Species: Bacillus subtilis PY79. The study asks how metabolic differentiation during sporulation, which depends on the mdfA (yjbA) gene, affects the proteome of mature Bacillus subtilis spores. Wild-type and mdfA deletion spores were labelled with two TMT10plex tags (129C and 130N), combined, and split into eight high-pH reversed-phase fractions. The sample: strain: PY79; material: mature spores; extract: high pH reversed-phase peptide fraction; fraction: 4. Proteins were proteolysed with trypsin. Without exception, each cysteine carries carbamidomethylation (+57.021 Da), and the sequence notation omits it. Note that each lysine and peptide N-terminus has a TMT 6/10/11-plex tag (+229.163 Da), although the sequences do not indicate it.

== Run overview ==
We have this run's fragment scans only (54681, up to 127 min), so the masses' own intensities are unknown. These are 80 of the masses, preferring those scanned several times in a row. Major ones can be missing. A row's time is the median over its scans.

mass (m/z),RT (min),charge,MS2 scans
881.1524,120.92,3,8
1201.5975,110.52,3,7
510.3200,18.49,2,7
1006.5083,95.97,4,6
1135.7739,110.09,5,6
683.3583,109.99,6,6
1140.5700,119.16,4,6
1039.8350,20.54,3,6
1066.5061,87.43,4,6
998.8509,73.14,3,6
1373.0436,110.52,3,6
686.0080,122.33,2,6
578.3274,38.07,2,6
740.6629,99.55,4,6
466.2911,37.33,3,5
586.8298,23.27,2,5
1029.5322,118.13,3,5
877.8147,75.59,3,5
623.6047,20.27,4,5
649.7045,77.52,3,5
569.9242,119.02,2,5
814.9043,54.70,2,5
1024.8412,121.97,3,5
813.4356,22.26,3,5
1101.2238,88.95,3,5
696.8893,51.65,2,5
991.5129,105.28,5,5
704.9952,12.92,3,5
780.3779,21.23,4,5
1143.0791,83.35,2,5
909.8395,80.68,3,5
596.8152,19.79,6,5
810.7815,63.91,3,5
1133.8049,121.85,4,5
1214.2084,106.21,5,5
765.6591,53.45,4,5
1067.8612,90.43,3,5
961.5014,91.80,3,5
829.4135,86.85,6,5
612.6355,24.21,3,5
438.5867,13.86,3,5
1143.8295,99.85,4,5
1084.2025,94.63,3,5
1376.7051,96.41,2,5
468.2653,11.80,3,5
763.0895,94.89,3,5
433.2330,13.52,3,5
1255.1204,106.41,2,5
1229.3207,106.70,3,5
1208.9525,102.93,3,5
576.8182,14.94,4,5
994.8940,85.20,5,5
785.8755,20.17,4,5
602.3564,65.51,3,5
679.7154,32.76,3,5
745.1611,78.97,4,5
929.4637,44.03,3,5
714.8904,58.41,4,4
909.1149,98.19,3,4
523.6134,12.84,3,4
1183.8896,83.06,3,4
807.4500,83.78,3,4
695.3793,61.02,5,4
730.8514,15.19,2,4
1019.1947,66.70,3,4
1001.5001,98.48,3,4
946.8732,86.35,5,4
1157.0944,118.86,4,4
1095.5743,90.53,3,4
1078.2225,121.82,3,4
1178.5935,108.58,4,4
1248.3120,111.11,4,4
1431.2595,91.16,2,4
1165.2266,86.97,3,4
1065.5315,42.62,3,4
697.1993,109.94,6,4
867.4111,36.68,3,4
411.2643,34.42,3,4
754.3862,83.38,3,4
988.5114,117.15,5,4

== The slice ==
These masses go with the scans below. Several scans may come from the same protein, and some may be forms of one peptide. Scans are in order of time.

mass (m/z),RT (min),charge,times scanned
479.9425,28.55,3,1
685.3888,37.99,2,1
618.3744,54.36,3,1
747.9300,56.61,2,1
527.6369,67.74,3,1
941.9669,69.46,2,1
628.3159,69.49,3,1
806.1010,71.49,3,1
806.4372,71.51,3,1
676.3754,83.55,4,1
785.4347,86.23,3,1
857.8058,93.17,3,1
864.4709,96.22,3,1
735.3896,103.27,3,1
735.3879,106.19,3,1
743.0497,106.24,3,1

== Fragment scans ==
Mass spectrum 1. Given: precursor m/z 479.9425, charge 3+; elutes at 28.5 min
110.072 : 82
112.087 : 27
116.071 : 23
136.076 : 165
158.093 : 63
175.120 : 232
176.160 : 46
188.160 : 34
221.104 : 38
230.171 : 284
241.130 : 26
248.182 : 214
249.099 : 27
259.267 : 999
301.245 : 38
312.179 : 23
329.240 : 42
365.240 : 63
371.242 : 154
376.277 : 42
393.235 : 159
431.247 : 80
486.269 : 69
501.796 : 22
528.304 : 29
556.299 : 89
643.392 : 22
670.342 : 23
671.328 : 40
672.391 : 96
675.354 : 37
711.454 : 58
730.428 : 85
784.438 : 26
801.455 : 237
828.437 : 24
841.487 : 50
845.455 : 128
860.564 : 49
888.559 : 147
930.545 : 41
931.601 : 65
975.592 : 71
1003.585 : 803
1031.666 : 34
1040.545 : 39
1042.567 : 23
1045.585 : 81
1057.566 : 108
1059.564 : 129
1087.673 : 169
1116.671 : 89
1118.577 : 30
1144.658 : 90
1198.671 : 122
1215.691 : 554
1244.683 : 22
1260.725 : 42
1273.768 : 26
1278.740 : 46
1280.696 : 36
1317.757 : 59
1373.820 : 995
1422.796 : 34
Call: VSKDDIM(+15.99)R
Certainty: very strong, 99%
Fragment annotation:
* 175.120 = y1
* 329.240 = b1
* 888.559 = b4
* 1003.585 = b5
* 1116.671 = b6
* 158.093 = y1-17
* 371.242 = y3-64
* 486.269 = y4-64
* 1045.585 = y7-64
* 301.245 = a1
* 860.564 = a4
* 975.592 = a5
* 112.087 = imm. R-17
* 230.171 = intact tag

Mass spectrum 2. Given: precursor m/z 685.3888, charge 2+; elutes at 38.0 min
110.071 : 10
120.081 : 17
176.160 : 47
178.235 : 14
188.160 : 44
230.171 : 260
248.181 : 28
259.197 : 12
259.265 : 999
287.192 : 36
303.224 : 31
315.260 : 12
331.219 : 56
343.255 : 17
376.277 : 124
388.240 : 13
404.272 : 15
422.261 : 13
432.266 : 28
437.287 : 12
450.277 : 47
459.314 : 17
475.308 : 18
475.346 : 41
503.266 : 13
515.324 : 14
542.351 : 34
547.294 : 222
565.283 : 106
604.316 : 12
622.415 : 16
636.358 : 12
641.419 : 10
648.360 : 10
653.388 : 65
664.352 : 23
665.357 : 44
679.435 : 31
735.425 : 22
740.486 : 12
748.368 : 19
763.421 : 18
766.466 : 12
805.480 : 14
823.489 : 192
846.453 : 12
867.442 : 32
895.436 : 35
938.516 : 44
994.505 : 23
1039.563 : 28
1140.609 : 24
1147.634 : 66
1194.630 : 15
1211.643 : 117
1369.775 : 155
Call: TTN(+0.98)GSGFVK
Certainty: very strong, 99%
Fragment annotation:
* 376.277 = y1
* 475.346 = y2
* 622.415 = y3
* 679.435 = y4
* 766.466 = y5
* 823.489 = y6
* 938.516 = y7
* 1039.563 = y8
* 331.219 = b1
* 432.266 = b2
* 547.294 = b3
* 604.316 = b4
* 748.368 = b6
* 895.436 = b7
* 994.505 = b8
* 805.480 = y6-18
* 303.224 = a1
* 404.272 = a2
* 867.442 = a7
* 1369.775 = parent
* 120.081 = imm. F
* 230.171 = intact tag

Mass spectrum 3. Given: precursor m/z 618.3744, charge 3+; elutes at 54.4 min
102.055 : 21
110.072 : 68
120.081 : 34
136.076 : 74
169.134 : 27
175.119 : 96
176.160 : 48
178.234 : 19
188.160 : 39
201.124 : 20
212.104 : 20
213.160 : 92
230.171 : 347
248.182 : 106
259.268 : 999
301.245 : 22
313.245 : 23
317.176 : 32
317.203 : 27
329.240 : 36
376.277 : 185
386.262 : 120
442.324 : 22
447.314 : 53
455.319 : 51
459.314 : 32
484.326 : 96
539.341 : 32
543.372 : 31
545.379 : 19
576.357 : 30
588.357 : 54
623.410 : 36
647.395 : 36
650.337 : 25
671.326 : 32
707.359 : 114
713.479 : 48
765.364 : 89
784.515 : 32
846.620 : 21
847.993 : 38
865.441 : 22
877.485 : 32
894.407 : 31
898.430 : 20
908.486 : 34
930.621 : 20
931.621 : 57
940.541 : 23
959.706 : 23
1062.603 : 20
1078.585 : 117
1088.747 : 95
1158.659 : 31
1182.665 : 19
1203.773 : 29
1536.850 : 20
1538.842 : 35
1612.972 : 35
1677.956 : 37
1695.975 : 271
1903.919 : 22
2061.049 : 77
Call: SFGEN(+0.98)EILKK
Certainty: moderate, 80%
Fragment annotation:
* 376.277 = y1
* 846.620 = y3
* 959.706 = y4
* 1088.747 = y5
* 1203.773 = y6
* 317.203 = b1
* 650.337 = b4
* 765.364 = b5
* 894.407 = b6
* 102.055 = imm. E
* 120.081 = imm. F
* 230.171 = intact tag

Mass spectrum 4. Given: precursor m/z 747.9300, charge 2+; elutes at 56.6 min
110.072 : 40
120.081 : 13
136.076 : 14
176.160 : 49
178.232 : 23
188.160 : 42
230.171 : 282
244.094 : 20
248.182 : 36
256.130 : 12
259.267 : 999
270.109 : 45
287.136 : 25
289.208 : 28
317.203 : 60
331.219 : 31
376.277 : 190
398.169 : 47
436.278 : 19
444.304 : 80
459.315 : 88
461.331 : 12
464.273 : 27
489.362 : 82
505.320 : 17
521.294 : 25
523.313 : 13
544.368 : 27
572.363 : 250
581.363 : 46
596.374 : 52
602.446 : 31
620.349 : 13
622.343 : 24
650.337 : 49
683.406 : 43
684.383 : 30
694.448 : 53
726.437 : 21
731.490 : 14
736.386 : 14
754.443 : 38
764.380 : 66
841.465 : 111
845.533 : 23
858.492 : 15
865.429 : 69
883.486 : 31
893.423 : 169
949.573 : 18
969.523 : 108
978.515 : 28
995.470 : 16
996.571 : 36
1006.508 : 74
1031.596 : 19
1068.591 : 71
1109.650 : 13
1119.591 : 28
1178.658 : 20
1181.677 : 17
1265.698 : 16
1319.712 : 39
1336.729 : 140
Call: SFGENEILK
Certainty: very strong, 99%
Fragment annotation:
* 376.277 = y1
* 489.362 = y2
* 602.446 = y3
* 731.490 = y4
* 845.533 = y5
* 1031.596 = y7
* 1178.658 = y8
* 317.203 = b1
* 464.273 = b2
* 521.294 = b3
* 650.337 = b4
* 764.380 = b5
* 893.423 = b6
* 1006.508 = b7
* 1119.591 = b8
* 289.208 = a1
* 436.278 = a2
* 622.343 = a4
* 736.386 = a5
* 865.429 = a6
* 978.515 = a7
* 120.081 = imm. F
* 230.171 = intact tag

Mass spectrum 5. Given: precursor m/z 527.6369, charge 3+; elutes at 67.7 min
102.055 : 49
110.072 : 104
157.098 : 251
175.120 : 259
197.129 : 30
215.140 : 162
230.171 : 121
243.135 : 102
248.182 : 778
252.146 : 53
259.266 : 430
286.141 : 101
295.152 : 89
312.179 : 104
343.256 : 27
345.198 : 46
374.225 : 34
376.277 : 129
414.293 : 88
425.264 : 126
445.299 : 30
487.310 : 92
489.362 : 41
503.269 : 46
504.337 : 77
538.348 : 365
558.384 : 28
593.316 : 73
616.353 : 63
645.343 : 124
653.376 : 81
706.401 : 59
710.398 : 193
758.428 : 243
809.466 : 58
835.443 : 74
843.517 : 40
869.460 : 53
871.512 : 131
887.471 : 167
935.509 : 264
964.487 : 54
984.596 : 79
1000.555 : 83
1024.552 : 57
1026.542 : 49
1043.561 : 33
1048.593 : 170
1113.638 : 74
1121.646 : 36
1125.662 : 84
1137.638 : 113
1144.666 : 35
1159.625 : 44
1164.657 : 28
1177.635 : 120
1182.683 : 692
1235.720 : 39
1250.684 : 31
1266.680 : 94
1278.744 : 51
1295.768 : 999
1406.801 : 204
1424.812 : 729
Call: DFTLEELQK
Certainty: strong, 90%
Fragment annotation:
* 376.277 = y1
* 504.337 = y2
* 345.198 = b1
* 593.316 = b3
* 706.401 = b4
* 835.443 = b5
* 964.487 = b6
* 487.310 = y2-17
* 102.055 = imm. E
* 230.171 = intact tag

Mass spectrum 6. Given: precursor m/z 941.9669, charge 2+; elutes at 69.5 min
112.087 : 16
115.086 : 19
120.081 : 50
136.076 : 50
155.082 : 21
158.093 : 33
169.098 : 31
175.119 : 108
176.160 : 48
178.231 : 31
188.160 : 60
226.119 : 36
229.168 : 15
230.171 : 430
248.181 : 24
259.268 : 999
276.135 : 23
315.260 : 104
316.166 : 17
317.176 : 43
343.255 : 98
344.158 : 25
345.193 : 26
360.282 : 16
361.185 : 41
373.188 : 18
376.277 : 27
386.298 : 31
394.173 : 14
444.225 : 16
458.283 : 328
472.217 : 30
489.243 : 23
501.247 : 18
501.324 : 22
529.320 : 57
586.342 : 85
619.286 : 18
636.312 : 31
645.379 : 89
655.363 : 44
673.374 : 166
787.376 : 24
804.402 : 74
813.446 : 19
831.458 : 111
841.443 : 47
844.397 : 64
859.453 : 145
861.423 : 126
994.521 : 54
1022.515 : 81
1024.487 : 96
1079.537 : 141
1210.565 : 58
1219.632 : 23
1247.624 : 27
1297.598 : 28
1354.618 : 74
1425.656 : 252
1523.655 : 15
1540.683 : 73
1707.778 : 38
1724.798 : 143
Call: LDAGSWYGPAFQGER
Certainty: very strong, 99%
Fragment annotation:
* 175.119 = y1
* 361.185 = y3
* 489.243 = y4
* 636.312 = y5
* 804.402 = y7
* 861.423 = y8
* 1024.487 = y9
* 1210.565 = y10
* 1297.598 = y11
* 1354.618 = y12
* 1425.656 = y13
* 1540.683 = y14
* 343.255 = b1
* 458.283 = b2
* 529.320 = b3
* 586.342 = b4
* 673.374 = b5
* 859.453 = b6
* 1022.515 = b7
* 1079.537 = b8
* 1247.624 = b10
* 158.093 = y1-17
* 344.158 = y3-17
* 472.217 = y4-17
* 619.286 = y5-17
* 787.376 = y7-17
* 844.397 = y8-17
* 1523.655 = y14-17
* 655.363 = b5-18
* 841.443 = b6-18
* 315.260 = a1
* 501.324 = a3
* 645.379 = a5
* 831.458 = a6
* 994.521 = a7
* 1219.632 = a10
* 155.082 = internal GP
* 169.098 = internal PA
* 226.119 = internal GPA
* 276.135 = internal FQ
* 316.166 = internal PAF
* 373.188 = internal GPAF
* 444.225 = internal PAFQ
* 501.247 = internal PAFQG
* 112.087 = imm. R-17
* 120.081 = imm. F
* 136.076 = imm. Y
* 230.171 = intact tag

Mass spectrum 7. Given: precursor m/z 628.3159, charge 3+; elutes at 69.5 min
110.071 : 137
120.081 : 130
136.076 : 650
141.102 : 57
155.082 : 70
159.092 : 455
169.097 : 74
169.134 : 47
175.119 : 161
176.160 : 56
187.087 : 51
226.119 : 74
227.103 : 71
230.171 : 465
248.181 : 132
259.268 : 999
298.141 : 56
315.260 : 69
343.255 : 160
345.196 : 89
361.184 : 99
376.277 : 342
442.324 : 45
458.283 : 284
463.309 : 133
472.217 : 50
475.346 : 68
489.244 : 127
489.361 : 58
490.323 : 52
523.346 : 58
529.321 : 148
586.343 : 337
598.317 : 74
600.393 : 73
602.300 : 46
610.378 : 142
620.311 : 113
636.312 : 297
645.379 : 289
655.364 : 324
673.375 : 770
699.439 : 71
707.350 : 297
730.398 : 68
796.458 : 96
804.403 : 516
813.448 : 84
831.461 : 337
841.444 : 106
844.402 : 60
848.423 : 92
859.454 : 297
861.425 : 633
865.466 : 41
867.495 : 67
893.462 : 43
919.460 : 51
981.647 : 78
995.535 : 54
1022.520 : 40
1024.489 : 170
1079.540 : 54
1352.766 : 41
Same neutral mass as scan 6, at another charge and at about the same time. Recurring here: scan 6's b8, y1, y3, y4, y5, y7, y8 and y9.
Call: LDAGSWYGPAFQGER
Certainty: very strong, 99%
Fragment annotation:
* 175.119 = y1
* 361.184 = y3
* 489.244 = y4
* 636.312 = y5
* 707.350 = y6
* 804.403 = y7
* 861.425 = y8
* 1024.489 = y9
* 343.255 = b1
* 458.283 = b2
* 529.321 = b3
* 586.343 = b4
* 673.375 = b5
* 859.454 = b6
* 1022.520 = b7
* 1079.540 = b8
* 472.217 = y4-17
* 844.402 = y8-17
* 655.364 = b5-18
* 841.444 = b6-18
* 315.260 = a1
* 645.379 = a5
* 831.461 = a6
* 141.102 = internal PA-28
* 155.082 = internal GP
* 169.097 = internal PA
* 226.119 = internal GPA
* 120.081 = imm. F
* 136.076 = imm. Y
* 159.092 = imm. W
* 230.171 = intact tag

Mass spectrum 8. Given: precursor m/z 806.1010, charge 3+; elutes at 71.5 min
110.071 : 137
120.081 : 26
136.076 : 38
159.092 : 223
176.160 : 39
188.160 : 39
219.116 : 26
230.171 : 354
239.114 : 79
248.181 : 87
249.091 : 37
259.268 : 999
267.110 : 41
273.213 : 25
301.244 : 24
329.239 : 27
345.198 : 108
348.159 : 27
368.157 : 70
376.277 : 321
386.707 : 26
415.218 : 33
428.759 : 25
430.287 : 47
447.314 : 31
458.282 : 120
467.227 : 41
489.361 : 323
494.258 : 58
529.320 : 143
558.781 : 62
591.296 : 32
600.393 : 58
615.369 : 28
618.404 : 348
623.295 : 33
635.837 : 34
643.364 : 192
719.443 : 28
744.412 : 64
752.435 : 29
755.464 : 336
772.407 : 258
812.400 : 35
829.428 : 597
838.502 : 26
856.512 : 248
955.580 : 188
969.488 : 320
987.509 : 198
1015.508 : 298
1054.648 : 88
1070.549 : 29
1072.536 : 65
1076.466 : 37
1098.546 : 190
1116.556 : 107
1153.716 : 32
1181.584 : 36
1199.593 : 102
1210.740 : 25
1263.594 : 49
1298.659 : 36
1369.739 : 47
Call: DLANEGWTM(+15.99)VVVTHEIK
Certainty: very strong, 99%
Fragment annotation:
* 376.277 = y1
* 489.361 = y2
* 618.404 = y3
* 755.464 = y4
* 856.512 = y5
* 428.759 = y5^2+
* 955.580 = y6
* 1054.648 = y7
* 1153.716 = y8
* 345.198 = b1
* 458.282 = b2
* 529.320 = b3
* 643.364 = b4
* 772.407 = b5
* 829.428 = b6
* 1015.508 = b7
* 1116.556 = b8
* 1263.594 = b9
* 600.393 = y3-18
* 838.502 = y5-18
* 812.400 = b6-17
* 1098.546 = b8-18
* 1199.593 = b9-64
* 1298.659 = b10-64
* 430.287 = a2
* 615.369 = a4
* 744.412 = a5
* 987.509 = a7
* 239.114 = internal TH
* 249.091 = internal TM(+15.99)
* 267.110 = internal HE
* 348.159 = internal TM(+15.99)V
* 368.157 = internal THE
* 467.227 = internal VTHE
* 110.071 = imm. H
* 159.092 = imm. W
* 230.171 = intact tag

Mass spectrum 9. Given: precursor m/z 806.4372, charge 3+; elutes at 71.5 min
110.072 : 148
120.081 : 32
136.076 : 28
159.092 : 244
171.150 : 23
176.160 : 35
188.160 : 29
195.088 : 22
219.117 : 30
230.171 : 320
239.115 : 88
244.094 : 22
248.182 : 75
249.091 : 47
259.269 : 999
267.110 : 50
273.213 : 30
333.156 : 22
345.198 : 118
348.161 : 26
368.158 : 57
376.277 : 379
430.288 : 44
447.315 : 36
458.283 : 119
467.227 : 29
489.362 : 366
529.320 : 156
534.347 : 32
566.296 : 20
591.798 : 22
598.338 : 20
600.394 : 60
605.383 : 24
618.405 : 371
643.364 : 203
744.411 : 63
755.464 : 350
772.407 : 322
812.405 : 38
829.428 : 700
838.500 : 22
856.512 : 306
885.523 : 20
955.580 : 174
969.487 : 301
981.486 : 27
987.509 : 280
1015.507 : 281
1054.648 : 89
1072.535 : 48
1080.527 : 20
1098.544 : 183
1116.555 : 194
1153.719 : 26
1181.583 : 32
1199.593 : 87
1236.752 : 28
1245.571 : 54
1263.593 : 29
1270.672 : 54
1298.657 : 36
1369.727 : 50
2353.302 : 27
Call: DLANEGWTM(+15.99)VVVTHEIK picked at isotope +1
Certainty: very strong, 99%
Fragment annotation:
* 376.277 = y1
* 489.362 = y2
* 618.405 = y3
* 755.464 = y4
* 856.512 = y5
* 955.580 = y6
* 1054.648 = y7
* 1153.719 = y8
* 345.198 = b1
* 458.283 = b2
* 529.320 = b3
* 643.364 = b4
* 772.407 = b5
* 829.428 = b6
* 1015.507 = b7
* 1116.555 = b8
* 1263.593 = b9
* 600.394 = y3-18
* 838.500 = y5-18
* 1236.752 = y9-64
* 812.405 = b6-17
* 1098.544 = b8-18
* 1199.593 = b9-64
* 1245.571 = b9-18
* 1298.657 = b10-64
* 430.288 = a2
* 744.411 = a5
* 987.509 = a7
* 239.115 = internal TH
* 244.094 = internal NE
* 249.091 = internal TM(+15.99)
* 267.110 = internal HE
* 348.161 = internal TM(+15.99)V
* 368.158 = internal THE
* 467.227 = internal VTHE
* 110.072 = imm. H
* 159.092 = imm. W
* 230.171 = intact tag

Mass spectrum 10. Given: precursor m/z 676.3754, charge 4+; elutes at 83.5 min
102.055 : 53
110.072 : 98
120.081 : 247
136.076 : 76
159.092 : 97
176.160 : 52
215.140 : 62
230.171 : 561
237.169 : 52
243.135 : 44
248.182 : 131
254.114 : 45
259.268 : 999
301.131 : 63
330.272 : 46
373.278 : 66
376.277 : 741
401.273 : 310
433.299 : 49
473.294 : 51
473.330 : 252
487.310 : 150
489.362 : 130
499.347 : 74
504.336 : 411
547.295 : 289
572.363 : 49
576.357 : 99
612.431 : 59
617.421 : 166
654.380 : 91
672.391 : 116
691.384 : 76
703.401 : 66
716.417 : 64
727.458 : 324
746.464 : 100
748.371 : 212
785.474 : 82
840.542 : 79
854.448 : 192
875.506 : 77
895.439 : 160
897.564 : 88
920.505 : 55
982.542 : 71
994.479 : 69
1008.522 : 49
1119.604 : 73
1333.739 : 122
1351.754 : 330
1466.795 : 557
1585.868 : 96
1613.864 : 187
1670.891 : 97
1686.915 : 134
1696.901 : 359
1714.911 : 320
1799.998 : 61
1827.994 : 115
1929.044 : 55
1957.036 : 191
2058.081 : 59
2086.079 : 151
Relative to scan 2, this peptide measures about 1332.71 Da heavier. Recurring here: scan 2's b3, b6, b7 and y1.
Call: TTN(+0.98)GSGFVKDFTLEELQK
Certainty: strong, 95%
Fragment annotation:
* 376.277 = y1
* 504.336 = y2
* 617.421 = y3
* 746.464 = y4
* 875.506 = y5
* 547.295 = b3
* 748.371 = b6
* 895.439 = b7
* 1466.795 = b10
* 1613.864 = b11
* 1714.911 = b12
* 1827.994 = b13
* 1957.036 = b14
* 2086.079 = b15
* 487.310 = y2-17
* 1696.901 = b12-18
* 1585.868 = a11
* 1686.915 = a12
* 1799.998 = a13
* 1929.044 = a14
* 2058.081 = a15
* 1351.754 = parent^2+
* 215.140 = internal TL
* 243.135 = internal LE
* 473.294 = internal KD
* 572.363 = internal VKD
* 102.055 = imm. E
* 120.081 = imm. F
* 230.171 = intact tag

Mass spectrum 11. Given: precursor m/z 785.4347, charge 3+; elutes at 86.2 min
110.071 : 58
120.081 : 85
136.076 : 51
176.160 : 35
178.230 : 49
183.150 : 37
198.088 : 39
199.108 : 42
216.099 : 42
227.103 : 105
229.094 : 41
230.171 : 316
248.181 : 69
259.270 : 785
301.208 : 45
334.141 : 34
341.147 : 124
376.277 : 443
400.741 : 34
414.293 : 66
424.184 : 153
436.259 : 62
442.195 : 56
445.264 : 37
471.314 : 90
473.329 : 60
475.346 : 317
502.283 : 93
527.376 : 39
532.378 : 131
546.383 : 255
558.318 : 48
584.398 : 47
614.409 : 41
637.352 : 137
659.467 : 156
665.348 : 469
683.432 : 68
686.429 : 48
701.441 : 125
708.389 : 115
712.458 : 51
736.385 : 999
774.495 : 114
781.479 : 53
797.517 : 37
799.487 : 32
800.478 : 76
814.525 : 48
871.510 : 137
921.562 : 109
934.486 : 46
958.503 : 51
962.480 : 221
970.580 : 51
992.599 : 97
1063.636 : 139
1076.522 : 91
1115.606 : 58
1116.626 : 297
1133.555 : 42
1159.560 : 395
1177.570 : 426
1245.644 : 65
Call: GASGYAPENTIAAFDLAVK picked at isotope +1
Certainty: very strong, 99%
Fragment annotation:
* 376.277 = y1
* 475.346 = y2
* 546.383 = y3
* 659.467 = y4
* 774.495 = y5
* 921.562 = y6
* 992.599 = y7
* 1063.636 = y8
* 445.264 = b3
* 502.283 = b4
* 665.348 = b5
* 736.385 = b6
* 962.480 = b8
* 1076.522 = b9
* 1177.570 = b10
* 1159.560 = b10-18
* 637.352 = a5
* 708.389 = a6
* 934.486 = a8
* 198.088 = internal NT-18
* 199.108 = internal PE-28
* 216.099 = internal NT
* 227.103 = internal PE
* 334.141 = internal AFD
* 341.147 = internal PEN
* 442.195 = internal PENT
* 120.081 = imm. F
* 136.076 = imm. Y
* 230.171 = intact tag

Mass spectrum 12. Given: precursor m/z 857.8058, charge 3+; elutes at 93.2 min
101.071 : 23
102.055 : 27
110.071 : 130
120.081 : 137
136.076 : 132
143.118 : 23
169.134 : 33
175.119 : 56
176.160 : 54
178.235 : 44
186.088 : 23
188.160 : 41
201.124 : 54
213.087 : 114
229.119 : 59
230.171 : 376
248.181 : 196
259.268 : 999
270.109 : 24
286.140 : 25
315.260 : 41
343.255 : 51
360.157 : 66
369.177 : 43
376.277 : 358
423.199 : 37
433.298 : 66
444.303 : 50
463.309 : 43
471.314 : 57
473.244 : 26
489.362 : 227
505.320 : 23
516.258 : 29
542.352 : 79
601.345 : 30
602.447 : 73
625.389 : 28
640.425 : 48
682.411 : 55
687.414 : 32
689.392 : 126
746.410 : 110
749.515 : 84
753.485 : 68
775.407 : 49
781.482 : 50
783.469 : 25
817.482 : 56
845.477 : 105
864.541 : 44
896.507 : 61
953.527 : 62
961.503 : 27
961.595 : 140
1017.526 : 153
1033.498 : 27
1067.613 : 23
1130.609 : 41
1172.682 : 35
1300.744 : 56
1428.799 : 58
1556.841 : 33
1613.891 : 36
Call: LQAM(+15.99)GVDGIVTDYPDFIIK picked at isotope +2
Certainty: very strong, 99%
Fragment annotation:
* 376.277 = y1
* 489.362 = y2
* 602.447 = y3
* 749.515 = y4
* 864.541 = y5
* 961.595 = y6
* 343.255 = b1
* 471.314 = b2
* 542.352 = b3
* 689.392 = b4
* 746.410 = b5
* 845.477 = b6
* 1017.526 = b8
* 1130.609 = b9
* 625.389 = b4-64
* 682.411 = b5-64
* 781.482 = b6-64
* 896.507 = b7-64
* 953.527 = b8-64
* 315.260 = a1
* 817.482 = a6
* 286.140 = internal DGI
* 360.157 = internal PDF
* 473.244 = internal PDFI
* 101.071 = imm. Q
* 120.081 = imm. F
* 136.076 = imm. Y
* 230.171 = intact tag

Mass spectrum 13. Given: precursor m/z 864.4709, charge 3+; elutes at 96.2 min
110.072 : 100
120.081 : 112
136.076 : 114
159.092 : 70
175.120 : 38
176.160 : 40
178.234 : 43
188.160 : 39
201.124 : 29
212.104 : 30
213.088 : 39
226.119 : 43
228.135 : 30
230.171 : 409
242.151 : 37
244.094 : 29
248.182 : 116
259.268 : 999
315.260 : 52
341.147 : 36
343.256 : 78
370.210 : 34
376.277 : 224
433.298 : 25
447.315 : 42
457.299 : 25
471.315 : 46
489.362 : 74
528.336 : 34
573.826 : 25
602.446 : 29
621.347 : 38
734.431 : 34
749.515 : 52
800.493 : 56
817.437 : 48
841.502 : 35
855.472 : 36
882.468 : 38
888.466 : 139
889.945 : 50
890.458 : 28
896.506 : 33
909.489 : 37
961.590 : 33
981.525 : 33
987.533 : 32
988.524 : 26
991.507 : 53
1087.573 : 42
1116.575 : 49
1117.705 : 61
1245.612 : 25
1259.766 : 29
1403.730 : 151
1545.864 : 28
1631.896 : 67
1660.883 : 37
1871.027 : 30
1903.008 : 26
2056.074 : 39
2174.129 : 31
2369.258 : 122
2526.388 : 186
Call: LQAM(+15.99)GVDGIVTDYPDFIIK + a sodium ion in place of a proton (+21.982 Da) (site open)
Certainty: strong, 90%
Fragment annotation:
* 376.277 = y1
* 489.362 = y2
* 602.446 = y3
* 749.515 = y4
* 961.590 = y6
* 1631.896 = y12
* 1903.008 = y15
* 343.256 = b1
* 471.315 = b2
* 896.506 = b7-64
* 315.260 = a1
* 120.081 = imm. F
* 136.076 = imm. Y
* 230.171 = intact tag

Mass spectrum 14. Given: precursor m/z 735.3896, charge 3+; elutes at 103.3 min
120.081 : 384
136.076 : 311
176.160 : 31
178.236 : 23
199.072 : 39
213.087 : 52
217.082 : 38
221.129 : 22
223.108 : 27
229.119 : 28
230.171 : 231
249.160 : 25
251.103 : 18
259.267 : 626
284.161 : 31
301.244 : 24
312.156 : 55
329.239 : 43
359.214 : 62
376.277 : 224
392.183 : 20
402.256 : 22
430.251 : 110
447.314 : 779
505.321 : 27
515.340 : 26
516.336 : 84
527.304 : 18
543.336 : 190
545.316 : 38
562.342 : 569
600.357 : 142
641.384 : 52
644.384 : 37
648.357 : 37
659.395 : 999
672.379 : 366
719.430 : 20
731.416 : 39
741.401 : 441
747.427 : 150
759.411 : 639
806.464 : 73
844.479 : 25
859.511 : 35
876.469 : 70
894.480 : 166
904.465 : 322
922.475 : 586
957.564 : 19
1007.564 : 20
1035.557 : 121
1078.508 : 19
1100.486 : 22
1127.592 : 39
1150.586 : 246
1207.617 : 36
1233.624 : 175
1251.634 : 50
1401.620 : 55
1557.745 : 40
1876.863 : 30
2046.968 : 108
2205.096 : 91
Call: EALESYIDTFFPN(+0.98)AK
Certainty: very strong, 99%
Fragment annotation:
* 376.277 = y1
* 447.314 = y2
* 562.342 = y3
* 659.395 = y4
* 806.464 = y5
* 359.214 = b1
* 430.251 = b2
* 543.336 = b3
* 672.379 = b4
* 759.411 = b5
* 922.475 = b6
* 1035.557 = b7
* 1150.586 = b8
* 1251.634 = b9
* 545.316 = y3-17
* 641.384 = y4-18
* 741.401 = b5-18
* 904.465 = b6-18
* 1233.624 = b9-18
* 402.256 = a2
* 515.340 = a3
* 644.384 = a4
* 731.416 = a5
* 894.480 = a6
* 1007.564 = a7
* 199.072 = internal ES-18
* 213.087 = internal PN(+0.98)
* 217.082 = internal ES
* 223.108 = internal SY-28
* 229.119 = internal ID
* 251.103 = internal SY
* 392.183 = internal YID
* 120.081 = imm. F
* 136.076 = imm. Y
* 230.171 = intact tag

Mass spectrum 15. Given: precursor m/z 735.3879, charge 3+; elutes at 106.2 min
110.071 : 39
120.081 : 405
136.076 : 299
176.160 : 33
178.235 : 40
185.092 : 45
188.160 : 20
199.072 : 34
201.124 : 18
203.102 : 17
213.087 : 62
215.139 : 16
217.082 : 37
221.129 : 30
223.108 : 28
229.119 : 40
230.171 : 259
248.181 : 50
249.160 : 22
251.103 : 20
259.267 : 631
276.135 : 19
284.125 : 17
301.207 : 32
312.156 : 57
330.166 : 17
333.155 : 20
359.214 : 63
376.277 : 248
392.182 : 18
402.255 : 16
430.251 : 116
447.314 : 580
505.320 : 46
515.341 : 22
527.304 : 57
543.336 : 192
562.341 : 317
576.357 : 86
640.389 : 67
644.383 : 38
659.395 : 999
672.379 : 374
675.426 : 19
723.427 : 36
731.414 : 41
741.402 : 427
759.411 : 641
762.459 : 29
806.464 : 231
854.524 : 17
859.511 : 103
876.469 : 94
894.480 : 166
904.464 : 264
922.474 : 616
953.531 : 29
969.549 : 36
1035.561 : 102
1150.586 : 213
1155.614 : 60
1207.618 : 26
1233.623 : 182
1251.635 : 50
Same precursor as scan 14, but 3 min later. Recurring here: that scan's b7, b8, b9, y1, y2, y3, y4 and y5.
Call: EALESYIDTFFPN(+0.98)AK
Certainty: very strong, 99%
Fragment annotation:
* 376.277 = y1
* 447.314 = y2
* 562.341 = y3
* 659.395 = y4
* 806.464 = y5
* 953.531 = y6
* 359.214 = b1
* 430.251 = b2
* 543.336 = b3
* 672.379 = b4
* 759.411 = b5
* 922.474 = b6
* 1035.561 = b7
* 1150.586 = b8
* 1251.635 = b9
* 741.402 = b5-18
* 904.464 = b6-18
* 1233.623 = b9-18
* 402.255 = a2
* 515.341 = a3
* 644.383 = a4
* 731.414 = a5
* 894.480 = a6
* 185.092 = internal PN(+0.98)-28
* 199.072 = internal ES-18
* 201.124 = internal ID-28
* 213.087 = internal PN(+0.98)
* 217.082 = internal ES
* 223.108 = internal SY-28
* 229.119 = internal ID
* 251.103 = internal SY
* 284.125 = internal PN(+0.98)A
* 312.156 = internal LES-18
* 330.166 = internal LES
* 392.182 = internal YID
* 120.081 = imm. F
* 136.076 = imm. Y
* 230.171 = intact tag

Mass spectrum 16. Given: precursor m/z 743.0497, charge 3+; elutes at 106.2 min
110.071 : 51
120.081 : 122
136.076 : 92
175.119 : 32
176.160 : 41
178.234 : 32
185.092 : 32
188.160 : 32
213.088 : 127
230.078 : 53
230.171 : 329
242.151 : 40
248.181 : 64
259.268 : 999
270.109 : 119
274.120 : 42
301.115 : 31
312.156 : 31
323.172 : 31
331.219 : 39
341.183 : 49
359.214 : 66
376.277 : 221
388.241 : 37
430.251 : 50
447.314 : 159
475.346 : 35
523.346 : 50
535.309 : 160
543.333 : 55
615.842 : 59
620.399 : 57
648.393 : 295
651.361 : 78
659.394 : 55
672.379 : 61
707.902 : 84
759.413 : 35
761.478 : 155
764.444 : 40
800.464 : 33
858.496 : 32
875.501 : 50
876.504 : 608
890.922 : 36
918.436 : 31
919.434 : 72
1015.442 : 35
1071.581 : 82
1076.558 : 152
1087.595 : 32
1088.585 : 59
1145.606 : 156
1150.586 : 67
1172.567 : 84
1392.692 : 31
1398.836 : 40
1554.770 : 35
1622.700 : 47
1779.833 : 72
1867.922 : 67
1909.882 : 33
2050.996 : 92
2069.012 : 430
Call: EALESYIDTFFPNAK plus an aluminium ion in place of three protons (+23.958 Da), site not determined
Certainty: weak, 40%
Fragment annotation:
* 376.277 = y1
* 447.314 = y2
* 359.214 = b1
* 430.251 = b2
* 543.333 = b3
* 672.379 = b4
* 759.413 = b5
* 331.219 = a1
* 120.081 = imm. F
* 136.076 = imm. Y
* 230.171 = intact tag

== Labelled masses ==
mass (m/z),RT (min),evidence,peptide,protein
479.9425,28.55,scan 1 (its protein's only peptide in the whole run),VSKDDIM(+15.99)R,ydeM (rests on one peptide)
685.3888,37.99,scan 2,TTN(+0.98)GSGFVK,yhdW
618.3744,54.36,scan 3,SFGEN(+0.98)EILKK (uncertain),"tcyC, if the peptide is right"
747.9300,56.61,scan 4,SFGENEILK,tcyC
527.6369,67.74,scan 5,DFTLEELQK,yhdW
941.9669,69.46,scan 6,LDAGSWYGPAFQGER,yhdW
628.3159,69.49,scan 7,LDAGSWYGPAFQGER,yhdW
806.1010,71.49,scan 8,DLANEGWTM(+15.99)VVVTHEIK,tcyC
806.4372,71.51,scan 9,DLANEGWTM(+15.99)VVVTHEIK picked at isotope +1,tcyC
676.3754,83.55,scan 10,TTN(+0.98)GSGFVKDFTLEELQK,yhdW
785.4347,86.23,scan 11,GASGYAPENTIAAFDLAVK picked at isotope +1,yhdW
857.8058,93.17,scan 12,LQAM(+15.99)GVDGIVTDYPDFIIK picked at isotope +2,yhdW
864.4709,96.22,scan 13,LQAM(+15.99)GVDGIVTDYPDFIIK with a sodium ion in place of a proton (+21.982 Da); the site is not settled,yhdW
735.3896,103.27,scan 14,EALESYIDTFFPN(+0.98)AK,splB
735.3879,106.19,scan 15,EALESYIDTFFPN(+0.98)AK,splB
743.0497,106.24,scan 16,EALESYIDTFFPNAK with an aluminium ion in place of three protons (+23.958 Da); the site is not settled (only a guess),"splB, if the peptide is right"

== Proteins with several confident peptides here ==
- Scans 2, 5, 6, 7, 10, 11, 12 and 13: 6 peptides of Putative glycerophosphodiester phosphodiesterase YhdW (yhdW, O07592). These scans cover residues 8-26, 55-87 and 218-236 of its 243 residues.
- Scans 4, 8 and 9: 2 peptides of L-cystine import ATP-binding protein TcyC (tcyC, P39456). These scans cover residues 10-18 and 185-201 of its 247 residues. Scan 3 may belong here too.